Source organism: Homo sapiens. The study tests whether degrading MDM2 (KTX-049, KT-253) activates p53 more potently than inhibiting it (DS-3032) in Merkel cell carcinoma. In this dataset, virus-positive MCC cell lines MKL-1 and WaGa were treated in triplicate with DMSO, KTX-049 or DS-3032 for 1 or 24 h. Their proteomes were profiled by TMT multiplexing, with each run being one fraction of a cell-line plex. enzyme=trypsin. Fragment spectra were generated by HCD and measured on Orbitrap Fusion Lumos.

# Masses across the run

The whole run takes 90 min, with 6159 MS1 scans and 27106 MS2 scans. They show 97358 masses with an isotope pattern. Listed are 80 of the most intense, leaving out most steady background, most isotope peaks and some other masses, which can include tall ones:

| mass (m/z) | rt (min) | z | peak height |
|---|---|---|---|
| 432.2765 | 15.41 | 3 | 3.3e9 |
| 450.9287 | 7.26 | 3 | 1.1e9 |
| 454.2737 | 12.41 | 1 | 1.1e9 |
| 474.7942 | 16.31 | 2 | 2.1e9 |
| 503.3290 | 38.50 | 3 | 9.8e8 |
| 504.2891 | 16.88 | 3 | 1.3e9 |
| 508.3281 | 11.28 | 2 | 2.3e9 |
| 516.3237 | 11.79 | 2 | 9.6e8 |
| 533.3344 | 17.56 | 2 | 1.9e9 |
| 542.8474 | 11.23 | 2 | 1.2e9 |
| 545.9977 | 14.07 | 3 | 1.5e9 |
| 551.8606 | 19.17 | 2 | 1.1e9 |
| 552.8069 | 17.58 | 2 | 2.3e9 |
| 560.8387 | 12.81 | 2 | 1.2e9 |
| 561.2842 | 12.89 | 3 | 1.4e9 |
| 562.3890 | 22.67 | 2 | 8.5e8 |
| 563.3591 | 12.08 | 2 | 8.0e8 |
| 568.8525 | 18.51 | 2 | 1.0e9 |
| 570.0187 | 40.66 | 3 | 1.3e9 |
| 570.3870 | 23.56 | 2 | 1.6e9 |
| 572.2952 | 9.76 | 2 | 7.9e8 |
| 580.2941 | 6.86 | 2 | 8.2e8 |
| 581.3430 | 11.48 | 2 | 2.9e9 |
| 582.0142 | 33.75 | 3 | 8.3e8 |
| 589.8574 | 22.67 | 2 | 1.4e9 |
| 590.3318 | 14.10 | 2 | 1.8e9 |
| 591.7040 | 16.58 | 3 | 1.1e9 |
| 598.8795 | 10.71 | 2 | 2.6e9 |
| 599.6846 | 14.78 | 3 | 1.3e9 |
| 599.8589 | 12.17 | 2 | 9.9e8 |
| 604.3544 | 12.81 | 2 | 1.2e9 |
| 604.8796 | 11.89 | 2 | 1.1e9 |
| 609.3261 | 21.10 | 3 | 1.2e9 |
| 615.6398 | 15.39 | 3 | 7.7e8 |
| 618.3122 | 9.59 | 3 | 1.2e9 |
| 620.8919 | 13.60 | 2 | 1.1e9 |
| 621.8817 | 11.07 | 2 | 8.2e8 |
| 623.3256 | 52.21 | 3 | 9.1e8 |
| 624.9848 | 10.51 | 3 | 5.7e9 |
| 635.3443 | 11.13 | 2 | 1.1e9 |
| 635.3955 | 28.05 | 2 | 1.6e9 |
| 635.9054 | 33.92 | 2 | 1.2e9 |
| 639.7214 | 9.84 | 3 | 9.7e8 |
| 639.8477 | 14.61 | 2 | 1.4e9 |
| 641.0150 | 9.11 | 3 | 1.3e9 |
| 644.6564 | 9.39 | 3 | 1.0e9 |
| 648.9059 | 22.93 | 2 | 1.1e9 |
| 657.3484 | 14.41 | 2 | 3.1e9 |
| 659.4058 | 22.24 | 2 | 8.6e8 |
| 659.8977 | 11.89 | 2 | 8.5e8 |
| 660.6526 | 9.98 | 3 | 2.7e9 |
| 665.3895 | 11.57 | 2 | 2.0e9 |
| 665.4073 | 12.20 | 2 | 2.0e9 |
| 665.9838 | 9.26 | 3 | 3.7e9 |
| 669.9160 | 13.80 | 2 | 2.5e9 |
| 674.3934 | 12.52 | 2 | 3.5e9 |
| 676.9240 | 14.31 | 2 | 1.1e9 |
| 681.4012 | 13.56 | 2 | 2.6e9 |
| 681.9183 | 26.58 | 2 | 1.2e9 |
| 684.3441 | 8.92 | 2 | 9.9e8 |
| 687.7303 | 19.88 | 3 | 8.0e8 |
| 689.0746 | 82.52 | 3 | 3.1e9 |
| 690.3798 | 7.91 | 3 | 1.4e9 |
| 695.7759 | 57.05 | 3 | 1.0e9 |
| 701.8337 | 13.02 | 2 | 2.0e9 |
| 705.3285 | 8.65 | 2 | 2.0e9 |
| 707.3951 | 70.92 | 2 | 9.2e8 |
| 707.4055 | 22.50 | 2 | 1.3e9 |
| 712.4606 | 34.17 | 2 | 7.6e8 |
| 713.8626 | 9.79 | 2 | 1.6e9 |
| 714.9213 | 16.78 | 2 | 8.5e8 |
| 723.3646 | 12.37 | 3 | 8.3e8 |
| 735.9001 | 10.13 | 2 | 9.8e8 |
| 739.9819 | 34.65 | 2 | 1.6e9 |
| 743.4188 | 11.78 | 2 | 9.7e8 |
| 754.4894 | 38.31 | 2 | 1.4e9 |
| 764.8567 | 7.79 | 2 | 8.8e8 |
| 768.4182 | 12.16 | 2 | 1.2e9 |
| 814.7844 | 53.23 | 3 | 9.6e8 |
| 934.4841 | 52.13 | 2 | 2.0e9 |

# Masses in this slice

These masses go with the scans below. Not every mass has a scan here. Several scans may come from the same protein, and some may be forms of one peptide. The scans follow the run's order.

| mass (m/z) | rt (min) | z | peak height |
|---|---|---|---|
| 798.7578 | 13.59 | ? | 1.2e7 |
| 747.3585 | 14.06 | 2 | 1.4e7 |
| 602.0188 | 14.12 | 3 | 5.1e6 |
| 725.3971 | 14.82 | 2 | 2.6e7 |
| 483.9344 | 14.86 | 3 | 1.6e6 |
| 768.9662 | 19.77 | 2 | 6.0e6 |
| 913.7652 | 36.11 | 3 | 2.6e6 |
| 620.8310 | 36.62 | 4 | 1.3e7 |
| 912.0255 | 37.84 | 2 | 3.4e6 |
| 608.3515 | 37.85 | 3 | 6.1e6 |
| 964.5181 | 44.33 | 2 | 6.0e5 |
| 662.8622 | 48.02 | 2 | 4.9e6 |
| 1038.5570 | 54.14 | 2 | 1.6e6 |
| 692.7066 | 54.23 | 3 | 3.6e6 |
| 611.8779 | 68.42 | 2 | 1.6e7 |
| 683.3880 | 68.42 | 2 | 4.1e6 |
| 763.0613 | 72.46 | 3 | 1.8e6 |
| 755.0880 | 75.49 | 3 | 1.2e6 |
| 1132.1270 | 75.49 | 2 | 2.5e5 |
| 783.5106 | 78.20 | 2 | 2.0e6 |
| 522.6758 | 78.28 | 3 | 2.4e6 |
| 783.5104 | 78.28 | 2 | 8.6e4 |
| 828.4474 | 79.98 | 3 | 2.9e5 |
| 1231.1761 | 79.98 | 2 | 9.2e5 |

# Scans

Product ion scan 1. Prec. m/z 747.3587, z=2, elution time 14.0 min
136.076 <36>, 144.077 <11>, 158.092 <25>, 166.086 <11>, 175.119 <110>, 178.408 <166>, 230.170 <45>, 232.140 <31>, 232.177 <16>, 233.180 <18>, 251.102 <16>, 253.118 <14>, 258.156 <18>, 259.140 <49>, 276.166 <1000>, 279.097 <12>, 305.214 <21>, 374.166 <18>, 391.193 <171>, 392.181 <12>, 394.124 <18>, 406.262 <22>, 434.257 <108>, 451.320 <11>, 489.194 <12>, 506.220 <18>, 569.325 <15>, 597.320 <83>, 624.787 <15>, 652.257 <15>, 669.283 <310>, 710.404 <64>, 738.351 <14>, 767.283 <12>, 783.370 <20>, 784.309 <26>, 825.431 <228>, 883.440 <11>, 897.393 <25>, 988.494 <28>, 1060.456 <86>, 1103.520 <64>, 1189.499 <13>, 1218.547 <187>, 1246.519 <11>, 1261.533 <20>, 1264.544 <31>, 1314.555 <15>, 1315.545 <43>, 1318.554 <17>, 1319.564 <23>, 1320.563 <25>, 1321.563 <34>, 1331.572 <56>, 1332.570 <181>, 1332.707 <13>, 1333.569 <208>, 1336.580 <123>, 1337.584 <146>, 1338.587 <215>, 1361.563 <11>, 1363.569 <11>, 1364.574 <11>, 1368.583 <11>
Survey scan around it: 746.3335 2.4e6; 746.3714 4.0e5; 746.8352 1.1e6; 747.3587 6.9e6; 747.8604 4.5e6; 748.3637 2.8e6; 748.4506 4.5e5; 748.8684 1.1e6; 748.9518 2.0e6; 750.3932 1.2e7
Best match: (tmtpro)-EYLDYDDTR
Match probability: 0.99
Protein: Nucleolar complex protein 4 homolog (NOC4L, Q9BVI4)
Peaks accounted for:
ion	m/z
y1+	175.12
y2+	276.17
y3+	391.19
y4+	506.22
y5+	669.28
y6+	784.31
y7+	897.39
y8+	1060.46
b1+	434.26
b2+	597.32
b3+	710.40
b4+	825.43
b5+	988.49
b6+	1103.52
b7+	1218.55
y1-NH3+	158.09
y2-H2O+	258.16
y2-NH3+	259.14
y3-NH3+	374.17
y4-NH3+	489.19
y5-NH3+	652.26
y6-NH3+	767.28
a1+	406.26
a2+	569.33
prec-H2O++	738.35
int DY-CO	251.10
int DY	279.10
int YLD	392.18
int DYD	394.12
Imm-Y	136.08
intact tag	305.21

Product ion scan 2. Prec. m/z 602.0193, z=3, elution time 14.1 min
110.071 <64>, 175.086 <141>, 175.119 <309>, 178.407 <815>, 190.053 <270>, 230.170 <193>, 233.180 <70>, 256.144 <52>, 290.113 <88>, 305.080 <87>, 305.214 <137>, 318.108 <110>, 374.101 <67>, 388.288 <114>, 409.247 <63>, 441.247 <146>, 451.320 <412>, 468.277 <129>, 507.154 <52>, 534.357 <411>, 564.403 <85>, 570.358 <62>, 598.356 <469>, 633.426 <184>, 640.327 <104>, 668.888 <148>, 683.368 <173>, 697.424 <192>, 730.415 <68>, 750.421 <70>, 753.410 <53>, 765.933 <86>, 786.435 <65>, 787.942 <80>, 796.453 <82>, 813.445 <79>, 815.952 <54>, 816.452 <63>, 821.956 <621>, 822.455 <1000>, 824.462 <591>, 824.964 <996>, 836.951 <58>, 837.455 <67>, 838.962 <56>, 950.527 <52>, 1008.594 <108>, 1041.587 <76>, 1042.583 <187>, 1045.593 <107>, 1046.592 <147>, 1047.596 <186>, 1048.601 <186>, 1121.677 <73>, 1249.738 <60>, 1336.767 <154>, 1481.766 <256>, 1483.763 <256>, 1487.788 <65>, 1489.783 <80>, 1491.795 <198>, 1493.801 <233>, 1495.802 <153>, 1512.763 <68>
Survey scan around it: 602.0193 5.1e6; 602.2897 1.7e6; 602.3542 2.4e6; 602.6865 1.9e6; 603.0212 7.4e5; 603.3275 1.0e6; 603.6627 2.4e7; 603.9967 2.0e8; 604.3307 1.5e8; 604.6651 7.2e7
Best match: (tmtpro)-YSQIC(cam)AK(tmtpro)AVR
Match probability: 0.90
Protein: ATP synthase F(1) complex subunit epsilon, mitochondrial (ATP5F1E, P56381)
Peaks accounted for:
ion	m/z
y1+	175.12
y6+	1008.59
y7+	1121.68
y8+	1249.74
y9+	1336.77
y9++	668.89
b1+	468.28
b3+	683.37
b4+	796.45
b7++	730.42
b8++	765.93
intact tag	305.21

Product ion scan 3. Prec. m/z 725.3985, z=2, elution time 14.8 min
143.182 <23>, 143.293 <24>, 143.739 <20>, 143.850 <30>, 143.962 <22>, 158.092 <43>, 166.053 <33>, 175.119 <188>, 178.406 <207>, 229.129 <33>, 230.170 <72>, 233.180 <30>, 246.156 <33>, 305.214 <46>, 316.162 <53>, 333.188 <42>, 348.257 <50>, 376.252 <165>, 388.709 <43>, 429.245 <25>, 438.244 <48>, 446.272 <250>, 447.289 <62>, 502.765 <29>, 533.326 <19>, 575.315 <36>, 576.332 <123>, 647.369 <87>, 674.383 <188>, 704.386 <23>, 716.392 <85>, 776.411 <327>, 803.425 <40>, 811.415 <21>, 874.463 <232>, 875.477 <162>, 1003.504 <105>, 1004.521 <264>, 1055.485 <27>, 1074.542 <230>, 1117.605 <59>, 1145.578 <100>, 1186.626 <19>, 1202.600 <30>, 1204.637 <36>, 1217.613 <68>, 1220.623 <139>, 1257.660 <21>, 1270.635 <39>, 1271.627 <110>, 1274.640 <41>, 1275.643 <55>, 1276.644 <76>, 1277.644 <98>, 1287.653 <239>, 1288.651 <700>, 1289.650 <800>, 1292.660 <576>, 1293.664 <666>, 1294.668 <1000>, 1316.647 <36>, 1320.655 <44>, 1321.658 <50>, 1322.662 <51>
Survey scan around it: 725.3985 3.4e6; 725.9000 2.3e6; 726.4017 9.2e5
Best match: (tmtpro)-AAEAEVELSAR
Match probability: 0.99
Protein: Aldehyde dehydrogenase family 16 member A1 (ALDH16A1, Q8IZ83)
Peaks accounted for:
ion	m/z
y1+	175.12
y2+	246.16
y3+	333.19
y4+	446.27
y5+	575.32
y6+	674.38
y7+	803.43
y8+	874.46
y9+	1003.50
y10+	1074.54
b1+	376.25
b2+	447.29
b3+	576.33
b4+	647.37
b5+	776.41
b6+	875.48
b7+	1004.52
b8+	1117.61
b9+	1204.64
y1-NH3+	158.09
y2-NH3+	229.13
y3-NH3+	316.16
y4-NH3+	429.25
b9-H2O+	1186.63
b10-H2O+	1257.66
a1+	348.26
prec-H2O++	716.39
intact tag	305.21

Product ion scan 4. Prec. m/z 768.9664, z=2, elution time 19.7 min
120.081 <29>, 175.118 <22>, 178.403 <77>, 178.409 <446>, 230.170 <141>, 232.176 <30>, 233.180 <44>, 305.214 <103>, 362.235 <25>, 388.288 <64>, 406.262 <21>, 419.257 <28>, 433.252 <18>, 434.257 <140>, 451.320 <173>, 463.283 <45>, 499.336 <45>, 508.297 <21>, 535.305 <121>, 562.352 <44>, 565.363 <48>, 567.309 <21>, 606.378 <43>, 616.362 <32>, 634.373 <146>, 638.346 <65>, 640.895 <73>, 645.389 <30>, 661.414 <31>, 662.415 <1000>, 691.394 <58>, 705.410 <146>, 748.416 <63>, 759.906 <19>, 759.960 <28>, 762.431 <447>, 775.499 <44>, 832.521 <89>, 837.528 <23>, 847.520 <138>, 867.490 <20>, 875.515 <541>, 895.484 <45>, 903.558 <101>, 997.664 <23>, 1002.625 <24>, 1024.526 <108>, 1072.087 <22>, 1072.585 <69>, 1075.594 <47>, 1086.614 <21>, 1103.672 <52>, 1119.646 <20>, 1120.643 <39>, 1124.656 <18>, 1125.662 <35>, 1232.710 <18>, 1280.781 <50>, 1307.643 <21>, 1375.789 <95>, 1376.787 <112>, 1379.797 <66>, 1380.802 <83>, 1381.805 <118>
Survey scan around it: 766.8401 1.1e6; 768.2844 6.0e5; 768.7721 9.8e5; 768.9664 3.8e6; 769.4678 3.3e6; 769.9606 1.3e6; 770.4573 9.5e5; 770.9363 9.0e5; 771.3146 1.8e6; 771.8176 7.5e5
Best match: (tmtpro)-ETVAGIPNK(tmtpro)
Match probability: 0.99
Protein: AT-rich interactive domain-containing protein 2 (ARID2, Q68CP9)
Peaks accounted for:
ion	m/z
y1+	451.32
y2+	565.36
y3+	662.42
y4+	775.50
y5+	832.52
y6+	903.56
y7+	1002.63
y8+	1103.67
b1+	434.26
b2+	535.31
b3+	634.37
b4+	705.41
b5+	762.43
b6+	875.52
b8+	1086.61
y3-NH3+	645.39
b3-H2O+	616.36
a1+	406.26
a3+	606.38
a6+	847.52
prec-H2O++	759.96
intact tag	305.21

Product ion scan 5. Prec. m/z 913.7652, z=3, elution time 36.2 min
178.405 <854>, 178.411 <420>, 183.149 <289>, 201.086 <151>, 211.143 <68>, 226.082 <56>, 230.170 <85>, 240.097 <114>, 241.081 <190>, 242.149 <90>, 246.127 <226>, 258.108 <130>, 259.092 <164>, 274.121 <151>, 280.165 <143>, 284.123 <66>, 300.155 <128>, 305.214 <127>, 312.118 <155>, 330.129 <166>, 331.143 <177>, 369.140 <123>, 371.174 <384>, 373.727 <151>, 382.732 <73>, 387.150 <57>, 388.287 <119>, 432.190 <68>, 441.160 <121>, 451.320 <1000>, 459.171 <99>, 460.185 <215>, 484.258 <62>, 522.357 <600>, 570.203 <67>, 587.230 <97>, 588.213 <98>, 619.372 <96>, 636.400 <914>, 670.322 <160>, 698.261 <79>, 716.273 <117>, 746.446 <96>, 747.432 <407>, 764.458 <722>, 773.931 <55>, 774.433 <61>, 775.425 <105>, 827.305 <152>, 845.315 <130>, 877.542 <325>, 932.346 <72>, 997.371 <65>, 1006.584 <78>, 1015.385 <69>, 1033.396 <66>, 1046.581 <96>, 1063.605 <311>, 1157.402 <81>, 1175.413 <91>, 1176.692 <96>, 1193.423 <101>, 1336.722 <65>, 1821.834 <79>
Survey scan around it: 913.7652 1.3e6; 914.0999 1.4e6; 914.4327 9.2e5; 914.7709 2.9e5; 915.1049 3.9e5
Best match: EEAEEQESTC(cam)PIC(cam)LGEIQNAK(tmtpro)
Match probability: 0.99
Protein: Probable E3 ubiquitin-protein ligase DTX3 (DTX3, Q8N9I9)
Peaks accounted for:
ion	m/z
y1+	451.32
y2+	522.36
y3+	636.40
y4+	764.46
y4++	382.73
y5+	877.54
y6+	1006.58
y7+	1063.61
y8+	1176.69
y9+	1336.72
y11++	773.93
b2+	259.09
b3+	330.13
b4+	459.17
b5+	588.21
b6+	716.27
b7+	845.32
b8+	932.35
b9+	1033.40
b10+	1193.42
y3-NH3+	619.37
y4-H2O+	746.45
y4-NH3+	747.43
y7-NH3+	1046.58
b2-H2O+	241.08
b3-H2O+	312.12
b4-H2O+	441.16
b5-H2O+	570.20
b6-H2O+	698.26
b7-H2O+	827.31
b9-H2O+	1015.39
b10-H2O+	1175.41
int PI-CO	183.15
int EA	201.09
int PI	211.14
int EQ-H2O	240.10
int IQ	242.15
int IC(cam)-CO	246.13
int EQ	258.11
int IC(cam)	274.12
int LGE	300.16
int C(cam)LG	331.14
int EEQ-H2O	369.14
int C(cam)PI	371.17
int EEQ	387.15
int C(cam)LGE	460.19
int PIC(cam)L	484.26
int PIC(cam)LGE	670.32
intact tag	305.21
y11++ iso1	774.43

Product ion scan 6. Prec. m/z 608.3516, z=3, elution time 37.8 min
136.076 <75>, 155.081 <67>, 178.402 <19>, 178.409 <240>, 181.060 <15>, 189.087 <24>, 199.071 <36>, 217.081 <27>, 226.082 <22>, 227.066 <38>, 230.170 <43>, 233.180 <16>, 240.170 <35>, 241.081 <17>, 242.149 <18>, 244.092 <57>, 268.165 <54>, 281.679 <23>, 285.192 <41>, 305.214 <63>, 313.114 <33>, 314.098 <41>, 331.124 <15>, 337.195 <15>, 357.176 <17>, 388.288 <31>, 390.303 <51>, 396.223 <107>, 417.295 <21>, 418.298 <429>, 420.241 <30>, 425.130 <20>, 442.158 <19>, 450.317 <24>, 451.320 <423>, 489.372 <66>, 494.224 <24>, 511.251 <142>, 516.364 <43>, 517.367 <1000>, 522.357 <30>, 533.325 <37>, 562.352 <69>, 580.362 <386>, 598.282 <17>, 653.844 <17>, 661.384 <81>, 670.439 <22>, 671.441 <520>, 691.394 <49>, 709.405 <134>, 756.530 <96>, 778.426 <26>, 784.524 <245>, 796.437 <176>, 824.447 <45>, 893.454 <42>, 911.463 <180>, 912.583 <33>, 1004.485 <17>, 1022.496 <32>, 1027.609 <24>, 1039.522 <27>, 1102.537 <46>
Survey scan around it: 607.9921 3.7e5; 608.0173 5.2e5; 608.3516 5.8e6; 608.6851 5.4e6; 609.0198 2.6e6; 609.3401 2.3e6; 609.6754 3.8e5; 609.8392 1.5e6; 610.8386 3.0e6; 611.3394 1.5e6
Best match: (tmtpro)-LVPGLQDSEEK(tmtpro)
Match probability: 0.99
Protein: Polycomb group RING finger protein 1 (PCGF1, Q9BSM1)
Peaks accounted for:
ion	m/z
y1+	451.32
y2+	580.36
y3+	709.41
y4+	796.44
y5+	911.46
y6+	1039.52
y9++	653.84
b1+	418.30
b2+	517.37
b4+	671.44
b5+	784.52
b6+	912.58
b7+	1027.61
y2-H2O+	562.35
y2-H2O++	281.68
y3-H2O+	691.39
y4-H2O+	778.43
y5-H2O+	893.45
y6-NH3+	1022.50
a1+	390.30
a2+	489.37
a5+	756.53
int PG	155.08
int SE-CO	189.09
int SE-H2O	199.07
int SE	217.08
int LQ	242.15
int QD	244.09
int PGL	268.17
int QDS-H2O	313.11
int QDS	331.12
int LQD	357.18
int PGLQ	396.22
int PGLQD	511.25
int PGLQDS	598.28
intact tag	305.21

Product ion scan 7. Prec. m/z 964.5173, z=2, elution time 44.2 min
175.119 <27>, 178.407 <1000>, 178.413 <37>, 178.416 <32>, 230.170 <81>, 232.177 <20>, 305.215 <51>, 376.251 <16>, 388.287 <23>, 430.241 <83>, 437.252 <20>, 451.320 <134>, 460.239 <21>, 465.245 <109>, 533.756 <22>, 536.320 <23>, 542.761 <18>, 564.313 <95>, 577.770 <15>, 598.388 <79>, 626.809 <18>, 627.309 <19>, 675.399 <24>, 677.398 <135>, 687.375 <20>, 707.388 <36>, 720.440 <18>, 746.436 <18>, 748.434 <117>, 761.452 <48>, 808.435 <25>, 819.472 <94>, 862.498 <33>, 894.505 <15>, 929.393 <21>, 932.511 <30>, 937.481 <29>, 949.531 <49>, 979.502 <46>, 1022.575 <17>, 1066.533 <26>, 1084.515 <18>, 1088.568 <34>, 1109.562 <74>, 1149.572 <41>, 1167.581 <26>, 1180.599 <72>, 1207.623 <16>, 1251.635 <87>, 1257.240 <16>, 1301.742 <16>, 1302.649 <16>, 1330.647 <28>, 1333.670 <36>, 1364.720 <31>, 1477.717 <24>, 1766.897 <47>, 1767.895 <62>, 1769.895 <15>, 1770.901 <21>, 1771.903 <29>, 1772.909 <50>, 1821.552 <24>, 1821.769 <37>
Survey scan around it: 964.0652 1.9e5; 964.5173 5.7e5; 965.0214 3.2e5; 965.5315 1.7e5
Best match: (tmtpro)-C(cam)VLAAC(cam)STYFK(tmtpro)
Match probability: 0.99
Protein: Zinc finger and BTB domain-containing protein 14 (ZBTB14, O43829)
Peaks accounted for:
ion	m/z
y1+	451.32
y2+	598.39
y3+	761.45
y4+	862.50
y5+	949.53
y6+	1109.56
y7+	1180.60
y8+	1251.64
y9+	1364.72
b1+	465.25
b2+	564.31
b3+	677.40
b4+	748.43
b5+	819.47
b6+	979.50
b7+	1066.53
b8+	1167.58
b9+	1330.65
b10+	1477.72
y5-NH3+	932.51
b8-H2O+	1149.57
a1+	437.25
a2+	536.32
a4+	720.44
a9+	1302.65
intact tag	305.22

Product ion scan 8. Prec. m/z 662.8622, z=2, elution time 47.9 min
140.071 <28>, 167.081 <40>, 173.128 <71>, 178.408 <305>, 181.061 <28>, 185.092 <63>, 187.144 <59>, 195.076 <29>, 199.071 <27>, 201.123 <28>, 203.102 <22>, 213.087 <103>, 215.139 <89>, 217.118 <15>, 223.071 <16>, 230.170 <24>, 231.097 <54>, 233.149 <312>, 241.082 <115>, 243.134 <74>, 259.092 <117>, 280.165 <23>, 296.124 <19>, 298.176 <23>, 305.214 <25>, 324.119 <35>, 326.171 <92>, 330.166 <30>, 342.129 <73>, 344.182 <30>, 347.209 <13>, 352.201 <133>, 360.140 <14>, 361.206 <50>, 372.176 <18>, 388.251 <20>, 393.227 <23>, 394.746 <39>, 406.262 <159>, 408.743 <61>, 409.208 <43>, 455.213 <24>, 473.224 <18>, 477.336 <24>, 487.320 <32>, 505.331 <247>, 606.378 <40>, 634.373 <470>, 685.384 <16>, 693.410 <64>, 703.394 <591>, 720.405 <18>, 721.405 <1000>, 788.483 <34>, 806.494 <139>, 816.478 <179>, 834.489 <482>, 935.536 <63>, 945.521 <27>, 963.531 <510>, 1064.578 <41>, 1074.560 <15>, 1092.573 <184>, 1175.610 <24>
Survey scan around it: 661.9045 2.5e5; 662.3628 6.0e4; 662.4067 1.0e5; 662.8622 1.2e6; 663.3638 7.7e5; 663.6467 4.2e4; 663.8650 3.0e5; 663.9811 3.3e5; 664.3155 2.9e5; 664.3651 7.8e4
Best match: (tmtpro)-TVESLEETL
Match probability: 0.99
Protein: Prostaglandin reductase 1 (PTGR1, Q14914)
Peaks accounted for:
ion	m/z
y2+	233.15
b1+	406.26
b2+	505.33
b3+	634.37
b4+	721.41
b5+	834.49
b6+	963.53
b7+	1092.57
y2-H2O+	215.14
y3-H2O+	344.18
y4-H2O+	473.22
b2-H2O+	487.32
b4-H2O+	703.39
b5-H2O+	816.48
b6-H2O+	945.52
b7-H2O+	1074.56
b8-H2O+	1175.61
a2+	477.34
a3+	606.38
a4+	693.41
a5+	806.49
a6+	935.54
a7+	1064.58
int SL-CO	173.13
int SL	201.12
int ET-CO	203.10
int ET-H2O	213.09
int ET	231.10
int EE-H2O	241.08
int LE	243.13
int EE	259.09
int ESL	330.17
int EET-H2O	342.13
int EET	360.14
int LEE	372.18
intact tag	305.21

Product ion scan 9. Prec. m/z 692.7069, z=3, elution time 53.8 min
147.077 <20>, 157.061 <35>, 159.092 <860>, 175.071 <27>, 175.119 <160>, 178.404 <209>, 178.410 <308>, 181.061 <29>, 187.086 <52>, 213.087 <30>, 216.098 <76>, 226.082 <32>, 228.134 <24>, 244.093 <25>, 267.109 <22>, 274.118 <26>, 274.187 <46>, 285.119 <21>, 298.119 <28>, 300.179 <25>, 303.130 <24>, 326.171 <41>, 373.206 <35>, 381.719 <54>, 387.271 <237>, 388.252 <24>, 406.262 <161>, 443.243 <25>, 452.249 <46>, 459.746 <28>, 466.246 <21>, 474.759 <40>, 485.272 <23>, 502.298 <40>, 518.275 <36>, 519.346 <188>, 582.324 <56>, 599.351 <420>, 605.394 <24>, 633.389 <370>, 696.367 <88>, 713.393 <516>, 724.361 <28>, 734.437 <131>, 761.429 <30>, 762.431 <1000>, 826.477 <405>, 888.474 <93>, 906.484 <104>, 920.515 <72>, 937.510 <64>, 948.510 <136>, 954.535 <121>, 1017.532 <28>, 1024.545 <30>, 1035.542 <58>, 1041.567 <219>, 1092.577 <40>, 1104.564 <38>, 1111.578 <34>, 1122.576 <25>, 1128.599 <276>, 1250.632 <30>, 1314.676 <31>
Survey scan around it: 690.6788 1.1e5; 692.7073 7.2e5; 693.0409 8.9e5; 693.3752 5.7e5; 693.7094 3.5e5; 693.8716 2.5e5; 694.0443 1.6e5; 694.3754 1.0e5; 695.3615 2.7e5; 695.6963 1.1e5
Best match: (tmtpro)-TLNEWSSQINPDLVR
Match probability: 0.99
Protein: Glutamate--cysteine ligase regulatory subunit (GCLM, P48507)
Peaks accounted for:
ion	m/z
y1+	175.12
y2+	274.19
y3+	387.27
y4+	502.30
y5+	599.35
y5++	300.18
y6+	713.39
y7+	826.48
y8+	954.54
y9+	1041.57
y10+	1128.60
y11+	1314.68
b1+	406.26
b2+	519.35
b3+	633.39
b4+	762.43
b5+	948.51
b6+	1035.54
b7+	1122.58
b8+	1250.63
y4-NH3+	485.27
y5-NH3+	582.32
y6-NH3+	696.37
y8-NH3+	937.51
y9-NH3+	1024.55
y10-NH3+	1111.58
b6-H2O+	1017.53
b7-H2O+	1104.56
a3+	605.39
a4+	734.44
a5+	920.52
int SS-CO	147.08
int SS-H2O	157.06
int SS	175.07
int PD	213.09
int SQ	216.10
int NE-H2O	226.08
int LN	228.13
int NE	244.09
int WS	274.12
int SSQ-H2O	285.12
int SSQ	303.13
int PDL	326.17
Imm-W	159.09

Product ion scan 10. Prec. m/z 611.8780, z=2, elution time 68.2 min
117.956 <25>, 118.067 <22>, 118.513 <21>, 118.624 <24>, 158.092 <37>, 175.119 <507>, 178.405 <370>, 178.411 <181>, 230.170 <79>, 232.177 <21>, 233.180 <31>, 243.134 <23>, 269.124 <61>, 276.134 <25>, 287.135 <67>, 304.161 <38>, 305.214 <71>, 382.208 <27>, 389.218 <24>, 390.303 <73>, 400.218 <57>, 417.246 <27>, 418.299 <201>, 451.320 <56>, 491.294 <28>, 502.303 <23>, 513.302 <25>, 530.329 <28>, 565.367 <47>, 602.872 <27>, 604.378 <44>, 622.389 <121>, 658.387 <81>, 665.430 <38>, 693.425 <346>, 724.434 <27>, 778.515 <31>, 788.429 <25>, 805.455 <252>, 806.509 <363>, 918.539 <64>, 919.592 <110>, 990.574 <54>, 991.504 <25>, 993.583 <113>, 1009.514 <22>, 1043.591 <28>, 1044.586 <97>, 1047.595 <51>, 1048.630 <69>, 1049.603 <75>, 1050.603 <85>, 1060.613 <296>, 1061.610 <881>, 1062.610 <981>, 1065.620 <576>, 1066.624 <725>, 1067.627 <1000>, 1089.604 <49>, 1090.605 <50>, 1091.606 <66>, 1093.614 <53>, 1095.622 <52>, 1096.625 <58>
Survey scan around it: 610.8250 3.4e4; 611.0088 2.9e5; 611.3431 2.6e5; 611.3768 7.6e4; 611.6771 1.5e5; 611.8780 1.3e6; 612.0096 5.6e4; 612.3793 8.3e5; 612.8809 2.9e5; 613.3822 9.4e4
Best match: (tmtpro)-LFGALLER
Match probability: 0.99
Protein: Nucleolar complex protein 4 homolog (NOC4L, Q9BVI4)
Peaks accounted for:
ion	m/z
y1+	175.12
y2+	304.16
y3+	417.25
y4+	530.33
y6+	658.39
y7+	805.46
b1+	418.30
b2+	565.37
b3+	622.39
b4+	693.43
b5+	806.51
b6+	919.59
b7+	1048.63
y1-NH3+	158.09
y2-NH3+	287.14
y3-NH3+	400.22
y4-NH3+	513.30
y7-NH3+	788.43
b3-H2O+	604.38
a1+	390.30
a4+	665.43
a5+	778.52
prec-H2O++	602.87
int FGA	276.13
int FGAL	389.22
intact tag	305.21

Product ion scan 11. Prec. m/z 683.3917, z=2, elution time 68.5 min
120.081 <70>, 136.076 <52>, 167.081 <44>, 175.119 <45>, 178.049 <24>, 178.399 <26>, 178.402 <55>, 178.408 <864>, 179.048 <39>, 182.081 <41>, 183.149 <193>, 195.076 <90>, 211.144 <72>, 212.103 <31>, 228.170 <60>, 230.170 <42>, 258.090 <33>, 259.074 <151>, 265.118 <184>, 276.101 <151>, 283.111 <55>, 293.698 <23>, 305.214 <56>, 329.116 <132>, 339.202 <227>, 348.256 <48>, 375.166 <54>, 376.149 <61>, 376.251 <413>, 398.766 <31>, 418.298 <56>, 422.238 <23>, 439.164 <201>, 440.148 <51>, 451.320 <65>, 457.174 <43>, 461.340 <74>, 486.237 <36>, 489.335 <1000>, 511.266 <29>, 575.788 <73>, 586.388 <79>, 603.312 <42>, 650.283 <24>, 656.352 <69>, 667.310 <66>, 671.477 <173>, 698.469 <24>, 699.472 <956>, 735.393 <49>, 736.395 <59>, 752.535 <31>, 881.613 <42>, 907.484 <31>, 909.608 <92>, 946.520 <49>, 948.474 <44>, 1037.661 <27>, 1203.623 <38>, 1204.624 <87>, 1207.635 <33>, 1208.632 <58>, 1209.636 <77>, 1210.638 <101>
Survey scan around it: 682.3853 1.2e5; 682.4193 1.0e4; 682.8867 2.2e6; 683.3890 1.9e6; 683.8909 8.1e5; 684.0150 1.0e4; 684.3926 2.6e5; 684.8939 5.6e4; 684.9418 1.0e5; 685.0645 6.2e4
Best match: (tmtpro)-AIPLPIQM(ox)Y
Match probability: 0.99
Protein: AT-rich interactive domain-containing protein 2 (ARID2, Q68CP9)
Peaks accounted for:
ion	m/z
y1+	182.08
y2+	329.12
y3+	457.17
y5+	667.31
b1+	376.25
b2+	489.34
b3+	586.39
b4+	699.47
b6+	909.61
b7+	1037.66
y2-CH4SO+	265.12
y3-H2O+	439.16
y3-NH3+	440.15
y5-CH4SO+	603.31
y5-NH3+	650.28
a1+	348.26
a2+	461.34
a4+	671.48
a6+	881.61
int IP-CO	183.15
int IP	211.14
int QM(ox)	276.10
int PIQ	339.20
int PIQM(ox)	486.24
Imm-Y	136.08
intact tag	305.21

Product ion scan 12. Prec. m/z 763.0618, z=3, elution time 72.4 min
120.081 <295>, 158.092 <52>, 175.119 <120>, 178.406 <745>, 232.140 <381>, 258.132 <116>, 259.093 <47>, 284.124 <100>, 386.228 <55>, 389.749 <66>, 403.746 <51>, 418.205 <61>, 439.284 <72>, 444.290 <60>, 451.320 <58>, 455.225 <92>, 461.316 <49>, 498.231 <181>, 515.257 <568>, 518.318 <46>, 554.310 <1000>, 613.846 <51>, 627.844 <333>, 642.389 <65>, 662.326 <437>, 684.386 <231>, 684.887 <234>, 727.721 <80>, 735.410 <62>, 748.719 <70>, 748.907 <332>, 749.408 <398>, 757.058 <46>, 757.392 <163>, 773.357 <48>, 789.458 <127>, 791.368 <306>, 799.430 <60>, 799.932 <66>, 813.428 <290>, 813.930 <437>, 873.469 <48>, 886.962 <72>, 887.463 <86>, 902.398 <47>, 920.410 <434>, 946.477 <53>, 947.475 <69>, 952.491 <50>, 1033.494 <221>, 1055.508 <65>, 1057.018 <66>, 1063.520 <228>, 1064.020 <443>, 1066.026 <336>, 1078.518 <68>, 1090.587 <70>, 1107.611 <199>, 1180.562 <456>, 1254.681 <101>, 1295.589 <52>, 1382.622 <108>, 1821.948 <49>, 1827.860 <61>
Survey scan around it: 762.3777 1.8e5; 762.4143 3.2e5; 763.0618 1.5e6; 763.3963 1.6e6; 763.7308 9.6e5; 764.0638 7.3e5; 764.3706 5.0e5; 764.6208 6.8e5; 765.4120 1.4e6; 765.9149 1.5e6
Best match: (tmtpro)-RPTFVSDFLEEFPGEGR
Match probability: 0.99
Protein: Transcription factor GATA-5 (GATA5, Q9BWX5)
Peaks accounted for:
ion	m/z
y1+	175.12
y2+	232.14
y4+	418.21
y5+	515.26
y5++	258.13
y6+	662.33
y7+	791.37
y8+	920.41
y9+	1033.49
y10+	1180.56
y11+	1295.59
y12+	1382.62
b1+	461.32
b4++	403.75
b7+	1107.61
b7++	554.31
b8+	1254.68
b8++	627.84
b9++	684.39
b10++	748.91
b11++	813.43
b12++	886.96
y1-NH3+	158.09
y5-NH3+	498.23
y7-H2O+	773.36
y8-H2O+	902.40
b3-NH3+	642.39
b4-NH3+	789.46
b7-NH3+	1090.59
prec-H2O+++	757.06
prec-NH3+++	757.39
int EE	259.09
int PGE	284.12
Imm-F	120.08
b9++ iso1	684.89
b10++ iso1	749.41
b11++ iso1	813.93
b12++ iso1	887.46

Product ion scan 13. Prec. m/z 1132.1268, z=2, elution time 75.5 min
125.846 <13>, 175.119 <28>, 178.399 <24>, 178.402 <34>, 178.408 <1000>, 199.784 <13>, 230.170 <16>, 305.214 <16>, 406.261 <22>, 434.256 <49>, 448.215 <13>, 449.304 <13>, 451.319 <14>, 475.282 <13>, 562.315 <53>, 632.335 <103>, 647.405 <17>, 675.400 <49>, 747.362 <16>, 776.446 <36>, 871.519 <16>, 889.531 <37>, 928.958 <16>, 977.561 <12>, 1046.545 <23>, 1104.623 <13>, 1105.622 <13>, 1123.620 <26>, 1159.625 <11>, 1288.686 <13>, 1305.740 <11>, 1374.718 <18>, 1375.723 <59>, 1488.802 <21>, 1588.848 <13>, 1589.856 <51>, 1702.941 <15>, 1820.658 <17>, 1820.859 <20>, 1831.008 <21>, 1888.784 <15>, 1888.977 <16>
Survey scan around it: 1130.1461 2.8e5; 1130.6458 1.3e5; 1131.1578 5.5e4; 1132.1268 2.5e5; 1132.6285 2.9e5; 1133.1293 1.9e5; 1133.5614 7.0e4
Best match: (tmtpro)-EQITISQLSLVDLAGSER
Match probability: 0.99
Protein: Kinesin-like protein KIF23 (KIF23, Q02241)
Peaks accounted for:
ion	m/z
y1+	175.12
y4+	448.22
y6+	632.34
y7+	747.36
y10+	1046.55
y11+	1159.63
y13+	1374.72
y15+	1588.85
b1+	434.26
b2+	562.32
b3+	675.40
b4+	776.45
b5+	889.53
b7+	1104.62
b5-H2O+	871.52
a1+	406.26
a3+	647.41
prec-NH3++	1123.62
intact tag	305.21
b7+ iso1	1105.62

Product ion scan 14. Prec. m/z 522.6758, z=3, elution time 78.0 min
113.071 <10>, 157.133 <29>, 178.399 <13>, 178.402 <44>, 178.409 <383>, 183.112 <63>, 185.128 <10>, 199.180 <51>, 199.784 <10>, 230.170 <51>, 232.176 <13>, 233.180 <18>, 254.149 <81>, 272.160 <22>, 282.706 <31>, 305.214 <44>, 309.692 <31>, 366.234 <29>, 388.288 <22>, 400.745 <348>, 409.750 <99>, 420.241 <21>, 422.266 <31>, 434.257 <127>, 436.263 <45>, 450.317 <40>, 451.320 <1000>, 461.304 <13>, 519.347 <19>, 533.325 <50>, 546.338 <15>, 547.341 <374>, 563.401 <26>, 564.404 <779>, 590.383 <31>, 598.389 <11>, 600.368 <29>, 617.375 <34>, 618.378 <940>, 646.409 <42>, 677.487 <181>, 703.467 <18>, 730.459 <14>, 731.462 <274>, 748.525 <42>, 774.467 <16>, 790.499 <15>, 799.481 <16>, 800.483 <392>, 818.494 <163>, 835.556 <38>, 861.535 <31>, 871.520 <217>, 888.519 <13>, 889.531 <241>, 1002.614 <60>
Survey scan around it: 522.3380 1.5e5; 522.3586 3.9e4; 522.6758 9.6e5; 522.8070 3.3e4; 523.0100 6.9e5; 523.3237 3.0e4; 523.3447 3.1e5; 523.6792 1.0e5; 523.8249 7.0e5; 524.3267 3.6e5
Best match: (tmtpro)-ELALSALLK(tmtpro)
Match probability: 0.99
Protein: Nucleolar complex protein 4 homolog (NOC4L, Q9BVI4)
Peaks accounted for:
ion	m/z
y1+	451.32
y2+	564.40
y2++	282.71
y3+	677.49
y4+	748.53
y5+	835.56
b1+	434.26
b2+	547.34
b3+	618.38
b4+	731.46
b5+	818.49
b6+	889.53
b7+	1002.61
b3-H2O+	600.37
b5-H2O+	800.48
b6-H2O+	871.52
a2+	519.35
a3+	590.38
a4+	703.47
a5+	790.50
a6+	861.54
int LA-CO	157.13
int LA	185.13
int ALS-H2O	254.15
int ALS	272.16
intact tag	305.21

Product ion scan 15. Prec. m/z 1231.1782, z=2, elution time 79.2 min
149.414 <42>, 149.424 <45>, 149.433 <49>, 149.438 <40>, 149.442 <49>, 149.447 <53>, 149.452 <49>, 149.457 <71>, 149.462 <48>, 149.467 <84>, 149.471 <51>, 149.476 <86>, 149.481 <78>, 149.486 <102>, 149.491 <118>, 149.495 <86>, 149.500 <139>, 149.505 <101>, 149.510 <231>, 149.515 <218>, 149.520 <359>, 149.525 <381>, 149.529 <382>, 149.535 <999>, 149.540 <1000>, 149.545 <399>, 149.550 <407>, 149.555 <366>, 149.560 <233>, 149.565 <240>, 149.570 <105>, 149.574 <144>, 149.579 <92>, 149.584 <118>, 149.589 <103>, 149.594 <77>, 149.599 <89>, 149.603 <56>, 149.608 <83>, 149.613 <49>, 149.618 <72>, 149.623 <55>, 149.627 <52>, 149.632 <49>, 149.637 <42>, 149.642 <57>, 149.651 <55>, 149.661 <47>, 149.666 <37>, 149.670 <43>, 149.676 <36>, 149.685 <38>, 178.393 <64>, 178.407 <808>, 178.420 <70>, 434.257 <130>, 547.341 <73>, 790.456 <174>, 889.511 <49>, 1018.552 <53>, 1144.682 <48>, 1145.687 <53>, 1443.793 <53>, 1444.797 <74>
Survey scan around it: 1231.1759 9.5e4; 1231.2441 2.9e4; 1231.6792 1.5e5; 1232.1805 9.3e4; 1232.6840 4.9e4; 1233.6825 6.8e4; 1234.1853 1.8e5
Best match: (tmtpro)-EIWGVEPSDLQIPPPNIPR
Match probability: 0.90
Protein: Glycogen phosphorylase, brain form (PYGB, P11216)
Peaks accounted for:
ion	m/z
y10+	1144.68
y13+	1443.79
b1+	434.26
b2+	547.34
b5+	889.51
b6+	1018.55
y10+ iso1	1145.69
y13+ iso1	1444.80

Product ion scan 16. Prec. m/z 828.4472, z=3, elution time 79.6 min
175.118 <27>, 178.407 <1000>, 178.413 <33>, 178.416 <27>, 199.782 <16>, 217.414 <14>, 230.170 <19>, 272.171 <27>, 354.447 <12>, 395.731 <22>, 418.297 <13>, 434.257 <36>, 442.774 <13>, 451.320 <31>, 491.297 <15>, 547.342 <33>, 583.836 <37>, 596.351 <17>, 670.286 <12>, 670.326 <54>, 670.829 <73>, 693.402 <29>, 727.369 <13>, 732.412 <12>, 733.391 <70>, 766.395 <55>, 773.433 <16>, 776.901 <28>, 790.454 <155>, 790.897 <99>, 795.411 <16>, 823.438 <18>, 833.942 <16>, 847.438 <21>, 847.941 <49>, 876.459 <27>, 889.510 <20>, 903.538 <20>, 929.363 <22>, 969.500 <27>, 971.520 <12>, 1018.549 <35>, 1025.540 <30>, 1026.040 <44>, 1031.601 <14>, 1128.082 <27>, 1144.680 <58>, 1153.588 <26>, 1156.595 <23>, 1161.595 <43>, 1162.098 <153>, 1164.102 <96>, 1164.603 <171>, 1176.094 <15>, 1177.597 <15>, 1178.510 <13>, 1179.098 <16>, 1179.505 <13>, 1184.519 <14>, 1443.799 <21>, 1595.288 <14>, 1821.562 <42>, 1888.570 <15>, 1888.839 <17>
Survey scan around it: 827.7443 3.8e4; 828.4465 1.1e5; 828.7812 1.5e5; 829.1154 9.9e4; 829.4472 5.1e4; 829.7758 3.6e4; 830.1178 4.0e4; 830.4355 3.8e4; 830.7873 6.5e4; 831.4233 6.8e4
Against scan 15, the neutral mass is about 21.98 Da heavier. The peaks in common include that scan's b1+, b2+, b5+, b6+ and y10+.
Best match: (tmtpro)-EIWGVEPSDLQIPPPNIPR + a sodium ion in place of a proton (+21.982 Da) (site open)
Match probability: 0.90
Protein: Glycogen phosphorylase, brain form (PYGB, P11216)
Peaks accounted for:
ion	m/z
y1+	175.12
y2+	272.17
y5+	596.35
y6+	693.40
y7++	395.73
y8+	903.54
y9+	1031.60
y10+	1144.68
y13++	733.39
y15++	847.44
y18++	1025.54
b1+	434.26
b2+	547.34
b5+	889.51
b6+	1018.55
y7-NH3+	773.43
y18++ iso1	1026.04

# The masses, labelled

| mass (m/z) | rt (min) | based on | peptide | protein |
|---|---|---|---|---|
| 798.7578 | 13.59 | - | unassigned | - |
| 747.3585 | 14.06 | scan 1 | (tmtpro)-EYLDYDDTR | NOC4L |
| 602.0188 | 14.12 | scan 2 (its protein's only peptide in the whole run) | (tmtpro)-YSQIC(cam)AK(tmtpro)AVR | ATP5F1E (rests on one peptide) |
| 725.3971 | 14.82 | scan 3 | (tmtpro)-AAEAEVELSAR | ALDH16A1 |
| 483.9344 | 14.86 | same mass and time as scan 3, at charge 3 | (tmtpro)-AAEAEVELSAR | ALDH16A1 |
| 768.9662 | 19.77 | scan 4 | (tmtpro)-ETVAGIPNK(tmtpro) | ARID2 |
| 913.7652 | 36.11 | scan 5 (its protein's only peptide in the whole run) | EEAEEQESTC(cam)PIC(cam)LGEIQNAK(tmtpro) | DTX3 (rests on one peptide) |
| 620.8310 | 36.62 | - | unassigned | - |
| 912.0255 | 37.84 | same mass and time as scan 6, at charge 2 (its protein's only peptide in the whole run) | (tmtpro)-LVPGLQDSEEK(tmtpro) | PCGF1 (rests on one peptide) |
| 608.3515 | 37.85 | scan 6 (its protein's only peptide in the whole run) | (tmtpro)-LVPGLQDSEEK(tmtpro) | PCGF1 (rests on one peptide) |
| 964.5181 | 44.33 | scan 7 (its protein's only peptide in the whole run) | (tmtpro)-C(cam)VLAAC(cam)STYFK(tmtpro) | ZBTB14 (rests on one peptide) |
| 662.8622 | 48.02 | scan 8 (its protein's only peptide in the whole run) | (tmtpro)-TVESLEETL | PTGR1 (rests on one peptide) |
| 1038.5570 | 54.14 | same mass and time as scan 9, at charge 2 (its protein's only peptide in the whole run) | (tmtpro)-TLNEWSSQINPDLVR | GCLM (rests on one peptide) |
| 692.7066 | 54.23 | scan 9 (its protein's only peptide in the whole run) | (tmtpro)-TLNEWSSQINPDLVR | GCLM (rests on one peptide) |
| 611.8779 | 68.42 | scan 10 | (tmtpro)-LFGALLER | NOC4L |
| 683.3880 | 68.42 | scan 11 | (tmtpro)-AIPLPIQM(ox)Y | ARID2 |
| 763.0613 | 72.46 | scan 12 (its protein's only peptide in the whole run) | (tmtpro)-RPTFVSDFLEEFPGEGR | GATA5 (rests on one peptide) |
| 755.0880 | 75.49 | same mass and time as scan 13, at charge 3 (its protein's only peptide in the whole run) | (tmtpro)-EQITISQLSLVDLAGSER | KIF23 (rests on one peptide) |
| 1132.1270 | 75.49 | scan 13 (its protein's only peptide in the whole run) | (tmtpro)-EQITISQLSLVDLAGSER | KIF23 (rests on one peptide) |
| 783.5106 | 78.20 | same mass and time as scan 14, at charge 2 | (tmtpro)-ELALSALLK(tmtpro) | NOC4L |
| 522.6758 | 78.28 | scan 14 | (tmtpro)-ELALSALLK(tmtpro) | NOC4L |
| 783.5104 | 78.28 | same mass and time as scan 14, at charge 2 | (tmtpro)-ELALSALLK(tmtpro) | NOC4L |
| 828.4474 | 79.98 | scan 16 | (tmtpro)-EIWGVEPSDLQIPPPNIPR with a sodium ion in place of a proton (+21.982 Da) (unlocalised) | PYGB |
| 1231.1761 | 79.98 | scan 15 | (tmtpro)-EIWGVEPSDLQIPPPNIPR | PYGB |

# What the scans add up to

- Scans 1, 10 and 14: 3 peptides of Nucleolar complex protein 4 homolog (NOC4L, Q9BVI4). These scans cover residues 56-63, 116-124 and 173-181 of its 516 residues.
- Scans 4 and 11: 2 peptides of AT-rich interactive domain-containing protein 2 (ARID2, Q68CP9). These scans cover residues 603-611 and 1525-1533 of its 1835 residues.